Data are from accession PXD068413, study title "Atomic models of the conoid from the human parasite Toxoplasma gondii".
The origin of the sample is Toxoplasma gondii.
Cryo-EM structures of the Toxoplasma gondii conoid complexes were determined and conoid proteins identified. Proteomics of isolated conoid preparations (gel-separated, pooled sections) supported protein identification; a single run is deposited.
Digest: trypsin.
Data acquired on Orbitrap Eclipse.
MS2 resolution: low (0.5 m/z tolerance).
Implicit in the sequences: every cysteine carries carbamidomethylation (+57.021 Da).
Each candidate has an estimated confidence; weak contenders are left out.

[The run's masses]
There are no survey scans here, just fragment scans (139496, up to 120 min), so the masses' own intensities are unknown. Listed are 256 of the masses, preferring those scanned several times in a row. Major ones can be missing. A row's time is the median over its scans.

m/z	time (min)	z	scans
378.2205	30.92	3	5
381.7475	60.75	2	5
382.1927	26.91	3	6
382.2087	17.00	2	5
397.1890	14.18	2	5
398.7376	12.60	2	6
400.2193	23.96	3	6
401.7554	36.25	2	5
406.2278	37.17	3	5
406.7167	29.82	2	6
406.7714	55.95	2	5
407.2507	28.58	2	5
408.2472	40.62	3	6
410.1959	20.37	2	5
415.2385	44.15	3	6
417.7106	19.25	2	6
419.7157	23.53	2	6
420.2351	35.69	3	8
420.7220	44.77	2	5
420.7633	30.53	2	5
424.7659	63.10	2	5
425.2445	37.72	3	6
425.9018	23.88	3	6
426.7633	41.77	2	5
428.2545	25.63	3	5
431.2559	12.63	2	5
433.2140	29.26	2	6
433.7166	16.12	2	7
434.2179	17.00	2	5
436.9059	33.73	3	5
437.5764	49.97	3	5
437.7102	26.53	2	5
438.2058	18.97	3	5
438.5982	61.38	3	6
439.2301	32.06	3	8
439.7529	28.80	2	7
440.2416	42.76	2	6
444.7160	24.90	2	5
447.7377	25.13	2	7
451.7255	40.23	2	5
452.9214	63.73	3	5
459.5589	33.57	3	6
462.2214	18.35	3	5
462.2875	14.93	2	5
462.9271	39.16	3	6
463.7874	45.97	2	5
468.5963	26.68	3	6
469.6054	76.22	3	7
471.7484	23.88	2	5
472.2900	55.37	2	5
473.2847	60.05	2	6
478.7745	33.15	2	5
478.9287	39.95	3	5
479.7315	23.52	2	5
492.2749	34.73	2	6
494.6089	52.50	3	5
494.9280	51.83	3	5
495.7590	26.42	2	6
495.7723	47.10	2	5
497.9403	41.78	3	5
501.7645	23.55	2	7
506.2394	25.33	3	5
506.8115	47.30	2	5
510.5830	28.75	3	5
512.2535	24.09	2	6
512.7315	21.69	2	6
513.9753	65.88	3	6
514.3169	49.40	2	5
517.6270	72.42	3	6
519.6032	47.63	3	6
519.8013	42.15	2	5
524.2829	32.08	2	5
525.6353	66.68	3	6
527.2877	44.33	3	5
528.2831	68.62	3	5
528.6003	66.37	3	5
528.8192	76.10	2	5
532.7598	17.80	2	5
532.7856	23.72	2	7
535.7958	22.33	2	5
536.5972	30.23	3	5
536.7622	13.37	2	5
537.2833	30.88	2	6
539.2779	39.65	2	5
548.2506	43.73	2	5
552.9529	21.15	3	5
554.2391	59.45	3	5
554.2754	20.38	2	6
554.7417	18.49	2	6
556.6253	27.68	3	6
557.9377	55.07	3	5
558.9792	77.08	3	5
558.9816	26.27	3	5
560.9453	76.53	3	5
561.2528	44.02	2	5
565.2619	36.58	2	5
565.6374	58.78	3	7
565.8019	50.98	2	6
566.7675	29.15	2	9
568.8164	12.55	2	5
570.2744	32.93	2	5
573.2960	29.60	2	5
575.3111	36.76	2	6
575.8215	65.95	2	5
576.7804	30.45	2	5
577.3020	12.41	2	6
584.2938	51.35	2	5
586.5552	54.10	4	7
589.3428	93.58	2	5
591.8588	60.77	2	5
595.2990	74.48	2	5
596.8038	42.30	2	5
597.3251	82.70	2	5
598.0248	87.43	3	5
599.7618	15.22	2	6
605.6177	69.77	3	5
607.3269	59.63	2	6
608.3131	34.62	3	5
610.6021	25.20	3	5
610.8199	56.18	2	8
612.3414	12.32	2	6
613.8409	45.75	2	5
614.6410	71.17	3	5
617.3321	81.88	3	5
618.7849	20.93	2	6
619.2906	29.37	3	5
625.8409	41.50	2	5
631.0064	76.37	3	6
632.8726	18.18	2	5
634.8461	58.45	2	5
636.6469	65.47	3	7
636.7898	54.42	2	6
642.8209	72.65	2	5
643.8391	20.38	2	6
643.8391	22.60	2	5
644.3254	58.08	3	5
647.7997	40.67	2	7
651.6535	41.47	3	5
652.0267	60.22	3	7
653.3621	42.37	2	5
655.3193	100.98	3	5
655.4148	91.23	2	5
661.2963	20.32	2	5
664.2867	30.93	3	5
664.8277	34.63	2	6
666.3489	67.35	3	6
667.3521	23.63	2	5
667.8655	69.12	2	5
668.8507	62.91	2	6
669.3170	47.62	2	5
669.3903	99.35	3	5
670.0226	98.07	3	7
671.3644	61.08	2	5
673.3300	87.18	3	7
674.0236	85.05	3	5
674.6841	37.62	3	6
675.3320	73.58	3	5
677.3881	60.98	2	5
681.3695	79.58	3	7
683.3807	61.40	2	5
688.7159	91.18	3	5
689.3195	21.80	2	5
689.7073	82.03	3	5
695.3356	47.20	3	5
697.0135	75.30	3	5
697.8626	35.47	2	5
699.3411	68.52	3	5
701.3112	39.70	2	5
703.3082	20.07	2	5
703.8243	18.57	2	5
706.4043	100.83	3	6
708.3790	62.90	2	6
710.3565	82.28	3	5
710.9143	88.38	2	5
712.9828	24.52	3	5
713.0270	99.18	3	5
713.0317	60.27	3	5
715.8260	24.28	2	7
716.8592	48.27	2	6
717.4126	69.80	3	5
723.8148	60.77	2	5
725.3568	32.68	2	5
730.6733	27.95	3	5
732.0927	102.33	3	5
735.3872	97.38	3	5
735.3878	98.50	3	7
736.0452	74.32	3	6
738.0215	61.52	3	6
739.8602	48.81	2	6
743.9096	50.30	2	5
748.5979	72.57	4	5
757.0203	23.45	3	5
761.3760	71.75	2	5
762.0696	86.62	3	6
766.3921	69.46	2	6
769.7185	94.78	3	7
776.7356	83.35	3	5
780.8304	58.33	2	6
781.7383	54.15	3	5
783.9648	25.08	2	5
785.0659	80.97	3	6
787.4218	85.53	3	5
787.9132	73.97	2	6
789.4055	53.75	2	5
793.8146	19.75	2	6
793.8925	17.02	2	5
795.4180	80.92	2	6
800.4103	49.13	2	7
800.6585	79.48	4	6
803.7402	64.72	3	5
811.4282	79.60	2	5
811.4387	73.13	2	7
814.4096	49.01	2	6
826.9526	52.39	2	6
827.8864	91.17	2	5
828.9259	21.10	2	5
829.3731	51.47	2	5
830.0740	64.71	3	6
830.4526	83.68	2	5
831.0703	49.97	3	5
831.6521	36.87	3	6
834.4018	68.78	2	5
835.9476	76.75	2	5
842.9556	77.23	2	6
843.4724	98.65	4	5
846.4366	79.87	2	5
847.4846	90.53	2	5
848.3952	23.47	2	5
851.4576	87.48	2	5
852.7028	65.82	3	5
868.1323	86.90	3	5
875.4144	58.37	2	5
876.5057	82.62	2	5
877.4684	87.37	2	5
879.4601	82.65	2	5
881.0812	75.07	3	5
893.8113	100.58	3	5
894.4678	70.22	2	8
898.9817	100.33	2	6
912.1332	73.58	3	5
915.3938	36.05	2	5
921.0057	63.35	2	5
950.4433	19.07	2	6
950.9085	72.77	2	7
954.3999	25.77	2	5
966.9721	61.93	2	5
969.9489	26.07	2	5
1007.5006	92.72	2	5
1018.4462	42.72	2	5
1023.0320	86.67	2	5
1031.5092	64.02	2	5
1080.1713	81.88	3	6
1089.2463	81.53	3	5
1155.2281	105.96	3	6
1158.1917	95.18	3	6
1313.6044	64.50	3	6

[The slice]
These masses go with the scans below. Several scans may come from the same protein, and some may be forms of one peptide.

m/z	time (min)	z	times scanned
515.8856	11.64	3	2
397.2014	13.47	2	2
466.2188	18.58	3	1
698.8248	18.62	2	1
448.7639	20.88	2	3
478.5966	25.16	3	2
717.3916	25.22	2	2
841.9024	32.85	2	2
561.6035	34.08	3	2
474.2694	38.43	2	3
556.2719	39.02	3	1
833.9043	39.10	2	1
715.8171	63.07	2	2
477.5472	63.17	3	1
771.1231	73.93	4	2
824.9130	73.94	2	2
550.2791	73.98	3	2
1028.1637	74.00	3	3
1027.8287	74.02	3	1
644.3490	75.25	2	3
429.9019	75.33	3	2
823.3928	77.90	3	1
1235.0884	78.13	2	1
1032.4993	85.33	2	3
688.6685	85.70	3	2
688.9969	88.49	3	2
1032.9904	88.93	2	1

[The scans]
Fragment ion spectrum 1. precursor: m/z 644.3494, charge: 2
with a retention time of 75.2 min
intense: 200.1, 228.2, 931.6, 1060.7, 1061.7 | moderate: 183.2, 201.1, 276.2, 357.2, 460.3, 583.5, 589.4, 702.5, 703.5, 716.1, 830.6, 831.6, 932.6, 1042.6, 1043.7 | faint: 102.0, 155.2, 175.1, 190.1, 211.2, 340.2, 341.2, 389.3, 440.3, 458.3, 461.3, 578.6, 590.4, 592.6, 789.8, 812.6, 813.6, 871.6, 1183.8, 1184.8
Explained peaks: y1 at 175.1, y2 at 276.2, y3 at 389.3, y4 at 460.3, y5 at 589.4, y6 at 702.5, y7 at 830.6, y8 at 931.6, y9 at 1060.7, b2 at 228.2, b3 at 357.2, b4 at 458.3, y7-18 at 812.6, y7-17 at 813.6, y9-18 at 1042.6, b2-17 at 211.2, b3-17 at 340.2, b4-18 at 440.3, a2 at 200.1, a8 at 871.6, y4 isotope at 461.3, y5 isotope at 590.4, y6 isotope at 703.5, y7 isotope at 831.6, y8 isotope at 932.6, y9-18 isotope at 1043.7, y9 isotope at 1061.7
Peptide: NLETQLEALTR - 99%

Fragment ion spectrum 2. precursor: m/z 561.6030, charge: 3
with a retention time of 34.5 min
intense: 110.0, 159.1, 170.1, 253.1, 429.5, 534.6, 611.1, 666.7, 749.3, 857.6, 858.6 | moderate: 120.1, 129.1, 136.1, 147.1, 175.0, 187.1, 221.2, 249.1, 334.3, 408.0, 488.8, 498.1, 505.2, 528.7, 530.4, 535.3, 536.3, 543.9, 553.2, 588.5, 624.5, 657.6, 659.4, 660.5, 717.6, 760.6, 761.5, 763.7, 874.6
Explained peaks: y1 at 175.0, y5 at 588.5, y6 at 659.4, y7 at 760.6, y8 at 857.6, y8^2 at 429.5, y9^2 at 498.1, y11^2 at 611.1, y11^3 at 408.0, y13^2 at 749.3, b2 at 334.3, y9-18^2 at 488.8, immonium H at 110.0, immonium W at 159.1, y8 isotope at 858.6
Peptide: WM[+15.9949]EPEHPTAQTAIR - 99%

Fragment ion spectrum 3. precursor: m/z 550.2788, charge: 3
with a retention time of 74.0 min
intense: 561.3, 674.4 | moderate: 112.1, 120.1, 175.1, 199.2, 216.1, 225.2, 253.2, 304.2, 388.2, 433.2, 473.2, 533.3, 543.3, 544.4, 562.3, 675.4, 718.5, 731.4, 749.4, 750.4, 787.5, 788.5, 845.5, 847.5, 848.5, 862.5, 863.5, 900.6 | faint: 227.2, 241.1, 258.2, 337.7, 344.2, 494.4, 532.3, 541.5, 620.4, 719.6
Explained peaks: y1 at 175.1, y2 at 304.2, y3 at 433.2, y4 at 561.3, y5 at 674.4, y5^2 at 337.7, y6 at 787.5, y7 at 900.6, b2 at 216.1, b3 at 344.2, b4 at 473.2, b5 at 620.4, b6 at 749.4, b7 at 862.5, y4-18 at 543.3, b2-17 at 199.2, b6-18 at 731.4, immonium F at 120.1, y4 isotope at 562.3, y5 isotope at 675.4, b6 isotope at 750.4, y6 isotope at 788.5
Peptide: SQQEFELLLQEER - 99%

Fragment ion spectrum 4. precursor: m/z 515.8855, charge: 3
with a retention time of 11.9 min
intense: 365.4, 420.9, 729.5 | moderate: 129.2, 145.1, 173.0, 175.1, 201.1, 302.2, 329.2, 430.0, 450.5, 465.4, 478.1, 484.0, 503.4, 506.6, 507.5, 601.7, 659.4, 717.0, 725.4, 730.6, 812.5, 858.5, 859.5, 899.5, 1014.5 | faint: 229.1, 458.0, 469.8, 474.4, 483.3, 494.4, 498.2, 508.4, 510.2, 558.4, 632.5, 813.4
Explained peaks: y1 at 175.1, y3 at 329.2, y7 at 725.4, y8 at 812.5, y9 at 899.5, y9^2 at 450.5, y10 at 1014.5, y10^2 at 507.5, y11^2 at 558.4, y12^2 at 601.7, y13^2 at 659.4, y14^2 at 717.0, b2 at 229.1, b10^2 at 483.3, b10-18^2 at 474.4, a2 at 201.1, precursor-18^3 at 510.2, y8 isotope at 813.4
Peptide: IDDSTDSSGSHDGPR - 99%

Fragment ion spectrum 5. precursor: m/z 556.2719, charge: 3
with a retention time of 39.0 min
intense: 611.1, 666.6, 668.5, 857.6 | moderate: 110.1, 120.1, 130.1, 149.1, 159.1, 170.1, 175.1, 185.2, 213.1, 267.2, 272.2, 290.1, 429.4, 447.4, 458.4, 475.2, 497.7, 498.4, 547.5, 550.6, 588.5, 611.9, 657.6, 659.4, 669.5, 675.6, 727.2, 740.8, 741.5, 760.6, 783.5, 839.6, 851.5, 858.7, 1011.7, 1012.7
Against scan 2, the neutral mass is about 15.99 Da lighter. Recurring here: that scan's y1, y5, y6, y7, y8, y8^2 and y11^2.
Explained peaks: y1 at 175.1, y5 at 588.5, y6 at 659.4, y7 at 760.6, y8 at 857.6, y8^2 at 429.4, y11^2 at 611.1, y12^2 at 675.6, y13^2 at 740.8, b3 at 447.4, y12-18^2 at 666.6, a2 at 290.1, precursor-18^3 at 550.6, immonium H at 110.1, immonium W at 159.1, y8 isotope at 858.7
Peptide: WMEPEHPTAQTAIR - 99%

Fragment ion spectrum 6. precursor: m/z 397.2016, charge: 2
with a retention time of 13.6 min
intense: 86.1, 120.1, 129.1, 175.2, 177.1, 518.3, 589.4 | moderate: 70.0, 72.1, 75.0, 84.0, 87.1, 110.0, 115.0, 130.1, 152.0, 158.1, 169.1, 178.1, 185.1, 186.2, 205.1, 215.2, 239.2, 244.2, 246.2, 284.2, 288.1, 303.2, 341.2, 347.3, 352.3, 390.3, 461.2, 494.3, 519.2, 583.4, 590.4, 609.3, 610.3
Explained peaks: y1 at 175.2, y2 at 246.2, y3 at 303.2, y4 at 390.3, y5 at 461.2, y6 at 518.3, y7 at 589.4, b2 at 205.1, y1-17 at 158.1, a2 at 177.1, immonium F at 120.1, y6 isotope at 519.2, y7 isotope at 590.4
Peptide: GFAGASGAR - 99%

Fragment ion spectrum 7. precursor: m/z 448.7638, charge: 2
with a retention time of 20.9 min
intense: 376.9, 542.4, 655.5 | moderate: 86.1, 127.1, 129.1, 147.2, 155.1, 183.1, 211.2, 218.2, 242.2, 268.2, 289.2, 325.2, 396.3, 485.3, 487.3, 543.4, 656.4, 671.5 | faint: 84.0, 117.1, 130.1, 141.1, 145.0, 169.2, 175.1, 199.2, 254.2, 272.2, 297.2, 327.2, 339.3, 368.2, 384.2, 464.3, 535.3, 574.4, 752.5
Explained peaks: y1 at 147.2, y2 at 218.2, y3 at 289.2, y5 at 485.3, y6 at 542.4, y7 at 655.5, y8 at 752.5, y8^2 at 376.9, b2 at 145.0, b3 at 242.2, y1-18 at 129.1, y3-17 at 272.2, b2-18 at 127.1, a2 at 117.1, a4 at 327.2, a5 at 384.2, immonium L/I at 86.1, y6 isotope at 543.4, y7 isotope at 656.4
Peptide: SGPLGPVAAK - 99%

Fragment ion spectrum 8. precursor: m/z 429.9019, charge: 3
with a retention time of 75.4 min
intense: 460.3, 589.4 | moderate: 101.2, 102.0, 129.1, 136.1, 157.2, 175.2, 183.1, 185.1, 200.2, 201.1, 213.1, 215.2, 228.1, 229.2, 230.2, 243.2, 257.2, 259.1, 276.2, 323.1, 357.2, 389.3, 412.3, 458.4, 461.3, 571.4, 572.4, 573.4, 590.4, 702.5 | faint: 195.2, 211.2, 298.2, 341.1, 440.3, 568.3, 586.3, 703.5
Same neutral mass as scan 1, in a different charge state and at about the same time. The peaks in common include scan 1's b3, b4, y1, y2, y3, y4, y5 and y6.
Explained peaks: y1 at 175.2, y2 at 276.2, y3 at 389.3, y3^2 at 195.2, y4 at 460.3, y5 at 589.4, y6 at 702.5, b2 at 228.1, b3 at 357.2, b4 at 458.4, b5 at 586.3, y1-18 at 157.2, y2-17 at 259.1, y5-18 at 571.4, b4-18 at 440.3, b5-18 at 568.3, a2 at 200.2, y4 isotope at 461.3, y5-18 isotope at 572.4, y5 isotope at 590.4, y6 isotope at 703.5
Peptide: NLETQLEALTR - 99%

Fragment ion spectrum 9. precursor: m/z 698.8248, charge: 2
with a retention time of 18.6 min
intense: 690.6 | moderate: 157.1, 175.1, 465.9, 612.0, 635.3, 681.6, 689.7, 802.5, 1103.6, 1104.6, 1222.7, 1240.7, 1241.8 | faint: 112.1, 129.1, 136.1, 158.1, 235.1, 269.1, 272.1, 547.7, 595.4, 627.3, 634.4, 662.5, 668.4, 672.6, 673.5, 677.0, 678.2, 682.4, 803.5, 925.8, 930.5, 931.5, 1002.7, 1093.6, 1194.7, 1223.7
Explained peaks: y1 at 175.1, y4 at 595.4, y7 at 1002.7, y8 at 1103.6, y9 at 1240.7, b5 at 673.5, b6 at 802.5, b7 at 930.5, b7^2 at 465.9, b8 at 1093.6, b9 at 1222.7, y1-18 at 157.1, a1 at 129.1, a9 at 1194.7, b9^2 or y9-18^2 at 612.0, precursor-18^2 at 689.7, immonium Y at 136.1, b6 isotope at 803.5, b7 isotope at 931.5, b9 isotope at 1223.7, y9 isotope at 1241.8
Peptide: RHTMFEQYER - 99%

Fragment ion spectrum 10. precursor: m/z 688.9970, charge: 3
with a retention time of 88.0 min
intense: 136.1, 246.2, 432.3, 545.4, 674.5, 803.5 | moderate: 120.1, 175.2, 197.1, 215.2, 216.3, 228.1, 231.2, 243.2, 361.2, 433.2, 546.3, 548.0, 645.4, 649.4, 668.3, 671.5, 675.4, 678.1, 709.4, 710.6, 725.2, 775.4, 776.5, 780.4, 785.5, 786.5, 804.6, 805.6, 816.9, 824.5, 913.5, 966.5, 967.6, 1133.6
Explained peaks: y1 at 175.2, y2 at 246.2, y3 at 361.2, y4 at 432.3, y5 at 545.4, y6 at 674.5, y7 at 803.5, y8 at 966.5, b2 at 243.2, b8 at 913.5, y2-18 at 228.1, b6-17 at 668.3, b7-18 at 780.4, a2 at 215.2, immonium Y at 136.1, y4 isotope at 433.2, y5 isotope at 546.3, y6 isotope at 675.4, y7 isotope at 804.6, y8 isotope at 967.6
Peptide: ELLNSQLN[+0.9840]DAYEELADAR - 50%; ELLN[+0.9840]SQLNDAYEELADAR - 35%; ELLNSQ[+0.9840]LNDAYEELADAR - 10%
The fragments leave the site open.

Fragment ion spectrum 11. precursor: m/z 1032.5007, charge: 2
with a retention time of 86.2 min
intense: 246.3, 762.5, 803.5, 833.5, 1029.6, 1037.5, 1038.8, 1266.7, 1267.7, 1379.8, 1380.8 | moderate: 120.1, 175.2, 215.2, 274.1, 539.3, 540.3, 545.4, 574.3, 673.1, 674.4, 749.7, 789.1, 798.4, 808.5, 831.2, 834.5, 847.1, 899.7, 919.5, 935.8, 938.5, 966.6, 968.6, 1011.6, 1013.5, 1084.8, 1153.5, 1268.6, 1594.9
Explained peaks: y1 at 175.2, y2 at 246.3, y5 at 545.4, y6 at 674.4, y7 at 803.5, y8 at 966.6, y9 at 1037.5, y11 at 1266.7, y12 at 1379.8, y14 at 1594.9, b7 at 798.4, b5-18 at 539.3, a2 at 215.2, y11 isotope at 1267.7, y12 isotope at 1380.8
Peptide: ELLNSQLNDAYEELADAR - 99%

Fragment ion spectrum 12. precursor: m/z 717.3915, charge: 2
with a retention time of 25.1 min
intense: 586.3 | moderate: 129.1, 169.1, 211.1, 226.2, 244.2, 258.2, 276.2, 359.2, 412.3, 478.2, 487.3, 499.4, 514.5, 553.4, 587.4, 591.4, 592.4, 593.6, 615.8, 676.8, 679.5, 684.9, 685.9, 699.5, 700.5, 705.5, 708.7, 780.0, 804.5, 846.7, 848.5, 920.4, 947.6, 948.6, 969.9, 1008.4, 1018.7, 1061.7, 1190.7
Explained peaks: y5 at 586.3, y6 at 699.5, y7 at 846.7, y8 at 947.6, y10 at 1190.7, b2 at 244.2, b3 at 359.2, b4 at 487.3, b7 at 848.5, b2-18 at 226.2, precursor-18^2 at 708.7, y5 isotope at 587.4, y6 isotope at 700.5, y8 isotope at 948.6
Peptide: KDDKTFIPTNVR - 99%

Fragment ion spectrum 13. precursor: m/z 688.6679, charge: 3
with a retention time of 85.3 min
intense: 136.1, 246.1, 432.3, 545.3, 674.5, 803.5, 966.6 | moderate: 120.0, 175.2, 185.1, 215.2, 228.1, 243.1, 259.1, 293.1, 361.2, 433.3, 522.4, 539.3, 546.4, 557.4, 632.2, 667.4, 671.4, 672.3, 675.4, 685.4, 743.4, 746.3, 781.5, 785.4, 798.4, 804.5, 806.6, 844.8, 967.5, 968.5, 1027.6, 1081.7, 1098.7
Same neutral mass as scan 11, at another charge. Shared peaks include scan 11's y1, y2, y5, y6, y7 and y8.
Explained peaks: y1 at 175.2, y2 at 246.1, y3 at 361.2, y4 at 432.3, y5 at 545.3, y6 at 674.5, y7 at 803.5, y8 at 966.6, b2 at 243.1, b5 at 557.4, b6 at 685.4, b9 at 1027.6, b10 at 1098.7, y2-18 at 228.1, y7-18 at 785.4, b5-18 at 539.3, b6-18 at 667.4, b7-17 at 781.5, a2 at 215.2, immonium Y at 136.1, y4 isotope at 433.3, y5 isotope at 546.4, y6 isotope at 675.4, y7 isotope at 804.5, y8 isotope at 967.5
Peptide: ELLNSQLNDAYEELADAR - 99%

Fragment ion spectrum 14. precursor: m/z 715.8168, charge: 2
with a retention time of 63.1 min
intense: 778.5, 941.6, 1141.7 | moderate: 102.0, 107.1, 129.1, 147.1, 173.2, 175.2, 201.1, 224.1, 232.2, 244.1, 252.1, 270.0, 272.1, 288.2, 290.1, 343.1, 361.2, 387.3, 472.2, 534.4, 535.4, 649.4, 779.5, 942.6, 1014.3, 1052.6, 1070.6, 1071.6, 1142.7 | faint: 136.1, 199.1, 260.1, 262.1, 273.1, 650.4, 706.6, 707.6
Explained peaks: y1 at 175.2, y2 at 288.2, y3 at 387.3, y4 at 534.4, y5 at 649.4, y6 at 778.5, y7 at 941.6, y8 at 1070.6, y9 at 1141.7, b2 at 290.1, b3 at 361.2, y8-18 at 1052.6, b2-18 at 272.1, b3-18 at 343.1, b4-18 at 472.2, a1 at 102.0, a2 at 262.1, immonium Y at 136.1, y4 isotope at 535.4, y5 isotope at 650.4, y6 isotope at 779.5, y7 isotope at 942.6, y8 isotope at 1071.6, y9 isotope at 1142.7
Peptide: ECAEYEDFVIR - 99%

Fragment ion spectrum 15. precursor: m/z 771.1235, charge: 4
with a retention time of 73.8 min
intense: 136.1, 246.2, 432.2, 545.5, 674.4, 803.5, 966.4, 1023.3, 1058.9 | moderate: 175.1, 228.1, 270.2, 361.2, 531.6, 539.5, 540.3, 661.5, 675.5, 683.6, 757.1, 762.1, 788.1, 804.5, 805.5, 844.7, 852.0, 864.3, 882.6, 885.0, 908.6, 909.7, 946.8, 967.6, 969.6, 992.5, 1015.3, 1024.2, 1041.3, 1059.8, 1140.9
Against scan 11, the neutral mass is about 1017.48 Da heavier. Recurring here: scan 11's y1, y2, y5, y6, y7 and y8.
Explained peaks: y1 at 175.1, y2 at 246.2, y3 at 361.2, y4 at 432.2, y5 at 545.5, y6 at 674.4, y7 at 803.5, y8 at 966.4, b2 at 228.1, b13^2 at 788.1, b14^2 at 852.0, b15^2 at 908.6, b17^2 at 1023.3, b18^2 at 1058.9, immonium Y at 136.1, y6 isotope at 675.5, y7 isotope at 804.5, y8 isotope at 967.6
Peptide: VQEEKEM[+15.9949]KELLNSQLNDAYEELADAR - 99%

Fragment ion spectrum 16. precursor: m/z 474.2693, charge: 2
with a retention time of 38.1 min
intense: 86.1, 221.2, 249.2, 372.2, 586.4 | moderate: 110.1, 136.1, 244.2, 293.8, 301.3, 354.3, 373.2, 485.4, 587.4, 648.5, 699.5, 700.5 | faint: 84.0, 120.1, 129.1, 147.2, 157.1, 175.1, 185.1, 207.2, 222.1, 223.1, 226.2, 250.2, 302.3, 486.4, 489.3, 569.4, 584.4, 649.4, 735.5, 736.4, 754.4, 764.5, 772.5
Explained peaks: y1 at 175.1, y4 at 489.3, y5 at 586.4, y5^2 at 293.8, y6 at 699.5, b2 at 249.2, y1-18 at 157.1, y5-17 at 569.4, a2 at 221.2, immonium L/I at 86.1, immonium F at 120.1, y5 isotope at 587.4, y6 isotope at 700.5
Peptide: TFIPTNVR - 95%

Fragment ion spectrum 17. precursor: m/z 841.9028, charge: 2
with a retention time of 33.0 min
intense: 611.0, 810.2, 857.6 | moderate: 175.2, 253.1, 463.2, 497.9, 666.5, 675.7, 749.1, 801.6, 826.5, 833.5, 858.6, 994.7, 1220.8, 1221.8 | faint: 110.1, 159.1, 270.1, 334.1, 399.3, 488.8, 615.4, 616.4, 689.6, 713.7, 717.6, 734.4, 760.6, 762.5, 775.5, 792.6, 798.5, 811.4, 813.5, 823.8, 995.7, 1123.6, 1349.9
The same neutral mass as scan 2, at another charge, but 2 min earlier. Recurring here: scan 2's b2, y1, y7, y8, y9^2, y11^2 and y13^2.
Explained peaks: y1 at 175.2, y7 at 760.6, y8 at 857.6, y9 at 994.7, y9^2 at 497.9, y10 at 1123.6, y11 at 1220.8, y11^2 at 611.0, y12 at 1349.9, y12^2 at 675.7, y13^2 at 749.1, b2 at 334.1, b3 at 463.2, b6 at 826.5, y9-18^2 at 488.8, y12-18^2 at 666.5, a6 at 798.5, immonium H at 110.1, y8 isotope at 858.6, y9 isotope at 995.7, y11 isotope at 1221.8
Peptide: WM[+15.9949]EPEHPTAQTAIR - 99%

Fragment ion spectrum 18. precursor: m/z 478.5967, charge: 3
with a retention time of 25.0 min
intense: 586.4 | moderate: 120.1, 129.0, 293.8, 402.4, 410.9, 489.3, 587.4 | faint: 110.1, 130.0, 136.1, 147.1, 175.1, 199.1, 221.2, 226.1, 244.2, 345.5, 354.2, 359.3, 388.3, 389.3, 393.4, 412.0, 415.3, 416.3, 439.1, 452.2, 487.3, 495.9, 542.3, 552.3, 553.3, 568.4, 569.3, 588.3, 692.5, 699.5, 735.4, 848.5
The same neutral mass as scan 12, at another charge and at about the same time. The peaks in common include that scan's b2, b4, b7, y5 and y6.
Explained peaks: y1 at 175.1, y3 at 388.3, y4 at 489.3, y5 at 586.4, y5^2 at 293.8, y6 at 699.5, b2 at 244.2, b4 at 487.3, b6 at 735.4, b7 at 848.5, y5-18 at 568.4, y5-17 at 569.3, b2-18 at 226.1, b3 or b6-18^2 at 359.3, immonium F at 120.1, y5 isotope at 587.4
Peptide: KDDKTFIPTNVR - 99%

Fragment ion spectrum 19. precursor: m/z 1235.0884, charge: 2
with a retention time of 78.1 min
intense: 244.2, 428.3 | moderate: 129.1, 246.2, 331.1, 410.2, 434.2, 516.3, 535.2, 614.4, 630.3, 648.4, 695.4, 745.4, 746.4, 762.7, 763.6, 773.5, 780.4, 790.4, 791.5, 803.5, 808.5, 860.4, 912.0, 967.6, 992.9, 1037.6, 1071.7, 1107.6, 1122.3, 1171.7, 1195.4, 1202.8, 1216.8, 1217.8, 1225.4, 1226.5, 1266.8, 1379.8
Explained peaks: y2 at 246.2, y7 at 803.5, y9 at 1037.6, y11 at 1266.8, y12 at 1379.8, b10 at 1202.8, y13-18^2 at 745.4, b4-18 at 516.3, b5-17 at 630.3, b9-18 at 1071.7
Peptide: EM[+15.9949]KELLNSQLNDAYEELADAR as its M+1 isotope - 80%

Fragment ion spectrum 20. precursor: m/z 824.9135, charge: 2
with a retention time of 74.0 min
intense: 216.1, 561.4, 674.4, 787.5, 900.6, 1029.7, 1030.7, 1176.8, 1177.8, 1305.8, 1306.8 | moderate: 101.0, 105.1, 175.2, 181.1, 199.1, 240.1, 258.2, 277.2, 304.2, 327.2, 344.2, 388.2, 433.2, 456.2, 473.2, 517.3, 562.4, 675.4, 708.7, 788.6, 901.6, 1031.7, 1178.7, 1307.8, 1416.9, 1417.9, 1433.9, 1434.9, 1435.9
Same neutral mass as scan 3, in a different charge state and at about the same time. The peaks in common include that scan's b4, y1, y2, y3, y4, y5, y6 and y7.
Explained peaks: y1 at 175.2, y2 at 304.2, y3 at 433.2, y4 at 561.4, y5 at 674.4, y6 at 787.5, y7 at 900.6, y8 at 1029.7, y9 at 1176.8, y10 at 1305.8, y11 at 1433.9, b2 at 216.1, b3 at 344.2, b4 at 473.2, y11-17 at 1416.9, b2-17 at 199.1, b3-17 at 327.2, b4-17 at 456.2, y4 isotope at 562.4, y5 isotope at 675.4, y6 isotope at 788.6, y7 isotope at 901.6, y8 isotope at 1030.7, y9 isotope at 1177.8, y10 isotope at 1306.8, y11-17 isotope at 1417.9, y11 isotope at 1434.9
Peptide: SQQEFELLLQEER - 99%

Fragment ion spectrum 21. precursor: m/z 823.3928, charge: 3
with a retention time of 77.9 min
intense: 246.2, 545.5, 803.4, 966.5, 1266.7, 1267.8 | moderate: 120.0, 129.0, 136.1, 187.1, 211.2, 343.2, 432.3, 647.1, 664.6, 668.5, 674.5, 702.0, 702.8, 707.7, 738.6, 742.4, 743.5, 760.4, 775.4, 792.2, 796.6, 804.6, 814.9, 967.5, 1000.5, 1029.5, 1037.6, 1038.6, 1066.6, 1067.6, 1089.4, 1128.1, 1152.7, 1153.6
Against scan 15, this peptide measures about 613.31 Da lighter. The peaks in common include scan 15's y2, y4, y5, y6, y7 and y8.
Explained peaks: y2 at 246.2, y4 at 432.3, y5 at 545.5, y6 at 674.5, y7 at 803.4, y8 at 966.5, y9 at 1037.6, y10 at 1152.7, y11 at 1266.7, b6 at 760.4, y3-18 at 343.2, b6-18 at 742.4, immonium Y at 136.1, y7 isotope at 804.6, y8 isotope at 967.5, y9 isotope at 1038.6, y11 isotope at 1267.8
Peptide: EM[+15.9949]KELLNSQLNDAYEELADAR - 99%

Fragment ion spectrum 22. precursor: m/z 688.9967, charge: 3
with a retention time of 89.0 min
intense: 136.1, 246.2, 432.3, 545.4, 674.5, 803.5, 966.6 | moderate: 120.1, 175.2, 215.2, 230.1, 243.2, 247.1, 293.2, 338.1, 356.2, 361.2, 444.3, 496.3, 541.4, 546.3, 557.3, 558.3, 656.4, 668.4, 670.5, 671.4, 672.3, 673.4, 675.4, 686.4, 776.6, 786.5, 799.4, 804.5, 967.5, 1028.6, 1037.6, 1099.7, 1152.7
Relative to scan 11, this peptide measures about 0.98 Da heavier. The peaks in common include scan 11's y1, y2, y5, y6, y7, y8 and y9.
Explained peaks: y1 at 175.2, y2 at 246.2, y3 at 361.2, y4 at 432.3, y5 at 545.4, y6 at 674.5, y7 at 803.5, y8 at 966.6, y9 at 1037.6, y10 at 1152.7, b2 at 243.2, b3 at 356.2, b5 at 558.3, b6 at 686.4, b7 at 799.4, b9 at 1028.6, b10 at 1099.7, y6-18 at 656.4, y7-17 at 786.5, b6-18 at 668.4, a2 at 215.2, b5-17 or b10-18^2 at 541.4, immonium Y at 136.1, y6 isotope at 675.4, y7 isotope at 804.5, y8 isotope at 967.5
Peptide: ELLN[+0.9840]SQLNDAYEELADAR - 70%; ELLNSQ[+0.9840]LNDAYEELADAR - 20%
The fragments leave the site open.

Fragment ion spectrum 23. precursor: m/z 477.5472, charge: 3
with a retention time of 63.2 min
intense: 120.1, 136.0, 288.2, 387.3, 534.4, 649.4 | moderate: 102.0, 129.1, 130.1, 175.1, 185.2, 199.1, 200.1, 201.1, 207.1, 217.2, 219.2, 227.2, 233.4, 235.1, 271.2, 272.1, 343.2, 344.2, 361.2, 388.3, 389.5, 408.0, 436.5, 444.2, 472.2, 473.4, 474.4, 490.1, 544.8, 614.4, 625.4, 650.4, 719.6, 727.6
Same neutral mass as scan 14, at another charge and at about the same time. The peaks in common include scan 14's b3, y1, y2, y3, y4 and y5.
Explained peaks: y1 at 175.1, y2 at 288.2, y3 at 387.3, y4 at 534.4, y5 at 649.4, b3 at 361.2, b4 at 490.1, y2-17 at 271.2, b2-18 at 272.1, b3-18 at 343.2, a1 at 102.0, immonium F at 120.1, immonium Y at 136.0, y3 isotope at 388.3, y5 isotope at 650.4
Peptide: ECAEYEDFVIR - 99%

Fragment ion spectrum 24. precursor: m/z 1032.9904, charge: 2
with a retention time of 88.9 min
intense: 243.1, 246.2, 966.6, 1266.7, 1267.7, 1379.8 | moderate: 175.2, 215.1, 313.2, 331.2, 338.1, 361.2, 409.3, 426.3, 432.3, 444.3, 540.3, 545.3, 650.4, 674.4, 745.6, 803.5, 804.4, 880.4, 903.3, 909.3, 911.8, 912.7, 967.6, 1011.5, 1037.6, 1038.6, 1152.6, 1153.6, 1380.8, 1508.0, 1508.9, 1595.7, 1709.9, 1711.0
Explained peaks: y1 at 175.2, y2 at 246.2, y3 at 361.2, y4 at 432.3, y5 at 545.3, y6 at 674.4, y7 at 803.5, y8 at 966.6, y9 at 1037.6, y10 at 1152.6, y14 at 1595.7, y15 at 1709.9, y16^2 at 911.8, b2 at 243.1, b5-17 at 540.3, b9-17 at 1011.5, a2 at 215.1, y7 isotope at 804.4, y8 isotope at 967.6, y9 isotope at 1038.6, y15 isotope at 1711.0
Peptide: ELLNSQLN[+0.9840]DAYEELADAR - 45%; ELLNSQ[+0.9840]LNDAYEELADAR - 30%; ELLN[+0.9840]SQLNDAYEELADAR - 20%
The fragments leave the site open.

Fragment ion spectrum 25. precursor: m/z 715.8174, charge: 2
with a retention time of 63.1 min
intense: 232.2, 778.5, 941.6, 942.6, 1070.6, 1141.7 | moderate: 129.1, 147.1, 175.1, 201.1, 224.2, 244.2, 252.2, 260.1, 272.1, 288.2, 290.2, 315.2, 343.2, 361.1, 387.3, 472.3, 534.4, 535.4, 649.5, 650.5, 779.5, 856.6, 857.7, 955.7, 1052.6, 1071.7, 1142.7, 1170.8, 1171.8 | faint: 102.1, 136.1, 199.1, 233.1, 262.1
The same neutral mass as scan 23, in a different charge state and at about the same time. Recurring here: scan 23's b3, y1, y2, y3, y4 and y5.
Explained peaks: y1 at 175.1, y2 at 288.2, y3 at 387.3, y4 at 534.4, y5 at 649.5, y6 at 778.5, y7 at 941.6, y8 at 1070.6, y9 at 1141.7, b2 at 290.2, b3 at 361.1, y8-18 at 1052.6, b2-18 at 272.1, b3-18 at 343.2, b4-18 at 472.3, a1 at 102.1, a2 at 262.1, immonium Y at 136.1, y4 isotope at 535.4, y5 isotope at 650.5, y6 isotope at 779.5, y7 isotope at 942.6, y8 isotope at 1071.7, y9 isotope at 1142.7
Peptide: ECAEYEDFVIR - 99%

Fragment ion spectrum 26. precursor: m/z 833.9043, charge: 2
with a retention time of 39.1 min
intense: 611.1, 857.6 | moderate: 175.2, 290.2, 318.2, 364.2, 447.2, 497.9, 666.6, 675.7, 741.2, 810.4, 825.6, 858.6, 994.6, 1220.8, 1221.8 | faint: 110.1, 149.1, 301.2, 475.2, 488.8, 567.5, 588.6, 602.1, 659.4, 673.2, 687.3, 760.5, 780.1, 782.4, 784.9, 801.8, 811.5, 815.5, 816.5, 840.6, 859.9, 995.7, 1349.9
The same neutral mass as scan 5, in a different charge state and at about the same time. Shared peaks include that scan's y1, y5, y6, y7, y8, y11^2, y12^2 and y13^2.
Explained peaks: y1 at 175.2, y5 at 588.6, y6 at 659.4, y7 at 760.5, y8 at 857.6, y9 at 994.6, y9^2 at 497.9, y11 at 1220.8, y11^2 at 611.1, y12 at 1349.9, y12^2 at 675.7, y13^2 at 741.2, b2 at 318.2, b3 at 447.2, b6 at 810.4, y8-17 at 840.6, y9-18^2 at 488.8, y11-18^2 at 602.1, y12-18^2 at 666.6, b2-17 at 301.2, a2 at 290.2, a6 at 782.4, immonium H at 110.1, b6 isotope at 811.5, y8 isotope at 858.6, y9 isotope at 995.7, y11 isotope at 1221.8
Peptide: WMEPEHPTAQTAIR - 99%

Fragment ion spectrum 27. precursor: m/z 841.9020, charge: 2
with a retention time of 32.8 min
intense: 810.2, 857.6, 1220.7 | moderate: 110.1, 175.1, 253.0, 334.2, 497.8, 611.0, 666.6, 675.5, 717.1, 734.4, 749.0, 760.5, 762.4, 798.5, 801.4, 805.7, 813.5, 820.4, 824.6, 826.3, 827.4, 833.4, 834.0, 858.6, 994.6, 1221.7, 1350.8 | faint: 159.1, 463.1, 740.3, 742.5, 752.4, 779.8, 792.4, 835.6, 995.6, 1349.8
Same precursor as scan 17 and at about the same time. Shared peaks include that scan's y8, y9, y9^2, y11, y11^2, y12, y12^2 and y13^2.
Explained peaks: y1 at 175.1, y7 at 760.5, y8 at 857.6, y9 at 994.6, y9^2 at 497.8, y11 at 1220.7, y11^2 at 611.0, y12 at 1349.8, y12^2 at 675.5, y13^2 at 749.0, b2 at 334.2, b3 at 463.1, b6 at 826.3, y7-18 at 742.5, y12-18^2 at 666.6, a6 at 798.5, immonium H at 110.1, y8 isotope at 858.6, y9 isotope at 995.6, y11 isotope at 1221.7
Peptide: WM[+15.9949]EPEHPTAQTAIR - 99%

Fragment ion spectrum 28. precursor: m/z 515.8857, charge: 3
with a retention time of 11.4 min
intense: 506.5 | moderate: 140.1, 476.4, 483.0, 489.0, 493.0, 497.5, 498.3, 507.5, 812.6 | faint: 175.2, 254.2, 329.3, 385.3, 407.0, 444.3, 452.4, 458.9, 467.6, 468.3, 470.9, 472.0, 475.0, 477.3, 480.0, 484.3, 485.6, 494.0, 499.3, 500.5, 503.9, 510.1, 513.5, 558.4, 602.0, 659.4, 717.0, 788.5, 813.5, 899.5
The same precursor as scan 4 and at about the same time. The peaks in common include that scan's y1, y3, y8, y9, y11^2, y12^2, y13^2 and y14^2.
Explained peaks: y1 at 175.2, y3 at 329.3, y4 at 444.3, y8 at 812.6, y8^2 at 407.0, y9 at 899.5, y11^2 at 558.4, y12^2 at 602.0, y13^2 at 659.4, y14^2 at 717.0, b10^2 at 483.0, y2-18 at 254.2, precursor-18^3 at 510.1, y8 isotope at 813.5
Peptide: IDDSTDSSGSHDGPR - 99%

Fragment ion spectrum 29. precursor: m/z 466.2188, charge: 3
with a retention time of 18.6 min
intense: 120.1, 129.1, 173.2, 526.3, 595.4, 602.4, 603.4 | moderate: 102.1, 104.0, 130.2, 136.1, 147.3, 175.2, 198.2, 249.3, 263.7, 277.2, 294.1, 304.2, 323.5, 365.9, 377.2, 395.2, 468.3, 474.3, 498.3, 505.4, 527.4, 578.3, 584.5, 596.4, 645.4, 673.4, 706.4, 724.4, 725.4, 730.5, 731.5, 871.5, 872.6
The same neutral mass as scan 9, in a different charge state and at about the same time. The peaks in common include scan 9's b5, y1 and y4.
Explained peaks: y1 at 175.2, y2 at 304.2, y4 at 595.4, y5 at 724.4, y6 at 871.5, b2 at 294.1, b3 at 395.2, b3^2 at 198.2, b4 at 526.3, b4^2 at 263.7, b5 at 673.4, y4-17 at 578.3, y5-18 at 706.4, b2-17 at 277.2, a1 at 129.1, a4 at 498.3, immonium M at 104.0, immonium F at 120.1, immonium Y at 136.1, b4 isotope at 527.4, y4 isotope at 596.4, y6 isotope at 872.6
Peptide: RHTMFEQYER - 99%

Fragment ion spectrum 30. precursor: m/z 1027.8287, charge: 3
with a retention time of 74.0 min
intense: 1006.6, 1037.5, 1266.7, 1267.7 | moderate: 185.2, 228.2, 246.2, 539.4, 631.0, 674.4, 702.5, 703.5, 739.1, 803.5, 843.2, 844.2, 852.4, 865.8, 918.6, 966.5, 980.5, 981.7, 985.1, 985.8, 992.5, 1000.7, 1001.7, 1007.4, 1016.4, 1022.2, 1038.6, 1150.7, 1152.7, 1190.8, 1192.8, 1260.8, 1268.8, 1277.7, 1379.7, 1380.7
The same neutral mass as scan 15, in a different charge state and at about the same time. The peaks in common include that scan's b2, b14^2, y2, y6, y7 and y8.
Explained peaks: y2 at 246.2, y6 at 674.4, y7 at 803.5, y8 at 966.5, y9 at 1037.5, y10 at 1152.7, y11 at 1266.7, y12 at 1379.7, b2 at 228.2, b10^2 at 631.0, b14^2 at 852.4, b14-18^2 at 843.2, precursor-18^3 at 1022.2, y9 isotope at 1038.6, y11 isotope at 1267.7, y12 isotope at 1380.7
Peptide: VQEEKEM[+15.9949]KELLNSQLNDAYEELADAR - 90%

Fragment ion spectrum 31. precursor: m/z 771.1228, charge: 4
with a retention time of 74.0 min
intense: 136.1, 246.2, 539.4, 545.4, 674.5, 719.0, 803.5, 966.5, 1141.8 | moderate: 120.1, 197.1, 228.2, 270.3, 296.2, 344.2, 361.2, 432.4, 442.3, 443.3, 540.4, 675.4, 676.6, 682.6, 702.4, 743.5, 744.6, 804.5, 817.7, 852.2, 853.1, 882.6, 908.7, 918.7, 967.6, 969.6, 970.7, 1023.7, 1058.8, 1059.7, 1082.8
Same neutral mass as scan 30, in a different charge state and at about the same time. Recurring here: scan 30's b2, b14^2, y2, y6, y7 and y8.
Explained peaks: y2 at 246.2, y3 at 361.2, y4 at 432.4, y5 at 545.4, y6 at 674.5, y7 at 803.5, y8 at 966.5, b2 at 228.2, b6 at 743.5, b14^2 at 852.2, b15^2 at 908.7, b17^3 at 682.6, b18^2 at 1058.8, y21-18^3 or y21-17^3 at 817.7, immonium Y at 136.1, y6 isotope at 675.4, y7 isotope at 804.5, y8 isotope at 967.6
Peptide: VQEEKEM[+15.9949]KELLNSQLNDAYEELADAR - 99%

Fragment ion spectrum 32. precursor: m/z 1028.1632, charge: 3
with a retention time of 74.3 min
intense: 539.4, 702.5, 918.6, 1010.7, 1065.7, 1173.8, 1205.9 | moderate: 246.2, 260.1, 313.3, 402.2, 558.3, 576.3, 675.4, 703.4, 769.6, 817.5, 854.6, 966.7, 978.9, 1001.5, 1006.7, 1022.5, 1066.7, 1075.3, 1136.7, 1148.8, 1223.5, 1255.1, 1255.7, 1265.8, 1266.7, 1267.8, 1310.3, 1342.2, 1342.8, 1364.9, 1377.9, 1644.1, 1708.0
Explained peaks: nothing assigned
Peptide: no peptide assigned

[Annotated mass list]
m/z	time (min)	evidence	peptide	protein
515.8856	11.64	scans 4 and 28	IDDSTDSSGSHDGPR	a variant or close relative of Uncharacterized protein (S8GJP0)
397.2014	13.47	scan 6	GFAGASGAR	Uncharacterized protein (S8GJP0)
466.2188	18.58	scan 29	RHTMFEQYER	Uncharacterized protein (S8GJP0)
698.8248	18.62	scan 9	RHTMFEQYER	Uncharacterized protein (S8GJP0)
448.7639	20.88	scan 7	SGPLGPVAAK	Uncharacterized protein (S8GJP0)
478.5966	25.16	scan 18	KDDKTFIPTNVR	Uncharacterized protein (S8GJP0)
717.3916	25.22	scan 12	KDDKTFIPTNVR	Uncharacterized protein (S8GJP0)
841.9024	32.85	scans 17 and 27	WM[+15.9949]EPEHPTAQTAIR	Uncharacterized protein (S8GJP0)
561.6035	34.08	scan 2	WM[+15.9949]EPEHPTAQTAIR	Uncharacterized protein (S8GJP0)
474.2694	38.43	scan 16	TFIPTNVR	Uncharacterized protein (S8GJP0)
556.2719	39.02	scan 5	WMEPEHPTAQTAIR	Uncharacterized protein (S8GJP0)
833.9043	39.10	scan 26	WMEPEHPTAQTAIR	Uncharacterized protein (S8GJP0)
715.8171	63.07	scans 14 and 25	ECAEYEDFVIR	a variant or close relative of Uncharacterized protein (S8GJP0)
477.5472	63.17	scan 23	ECAEYEDFVIR	a variant or close relative of Uncharacterized protein (S8GJP0)
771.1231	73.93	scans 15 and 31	VQEEKEM[+15.9949]KELLNSQLNDAYEELADAR	Uncharacterized protein (S8GJP0)
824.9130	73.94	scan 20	SQQEFELLLQEER	Uncharacterized protein (S8GJP0)
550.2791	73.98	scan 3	SQQEFELLLQEER	Uncharacterized protein (S8GJP0)
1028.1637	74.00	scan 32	unassigned	-
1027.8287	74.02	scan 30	VQEEKEM[+15.9949]KELLNSQLNDAYEELADAR	Uncharacterized protein (S8GJP0)
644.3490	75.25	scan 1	NLETQLEALTR	Uncharacterized protein (S8GJP0)
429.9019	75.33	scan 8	NLETQLEALTR	Uncharacterized protein (S8GJP0)
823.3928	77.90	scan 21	EM[+15.9949]KELLNSQLNDAYEELADAR	Uncharacterized protein (S8GJP0)
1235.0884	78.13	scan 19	EM[+15.9949]KELLNSQLNDAYEELADAR as its M+1 isotope (uncertain)	Uncharacterized protein (S8GJP0), if the peptide is right
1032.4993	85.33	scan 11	ELLNSQLNDAYEELADAR	Uncharacterized protein (S8GJP0)
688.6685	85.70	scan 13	ELLNSQLNDAYEELADAR	Uncharacterized protein (S8GJP0)
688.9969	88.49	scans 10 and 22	ELLN[+0.9840]SQLNDAYEELADAR (site uncertain)	Uncharacterized protein (S8GJP0)
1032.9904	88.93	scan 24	ELLNSQLN[+0.9840]DAYEELADAR (site uncertain)	Uncharacterized protein (S8GJP0)

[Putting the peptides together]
- Scans 1, 2, 3, 4, 5, 6, 7, 8, 9, 10, 11, 12, 13, 14, 15, 16, 17, 18, 20, 21, 22, 23, 24, 25, 26, 27, 28, 29, 30 and 31: 13 peptides of Uncharacterized protein (TGME49_222350, S8GJP0) or of its close relatives. Scan 19 may belong here too.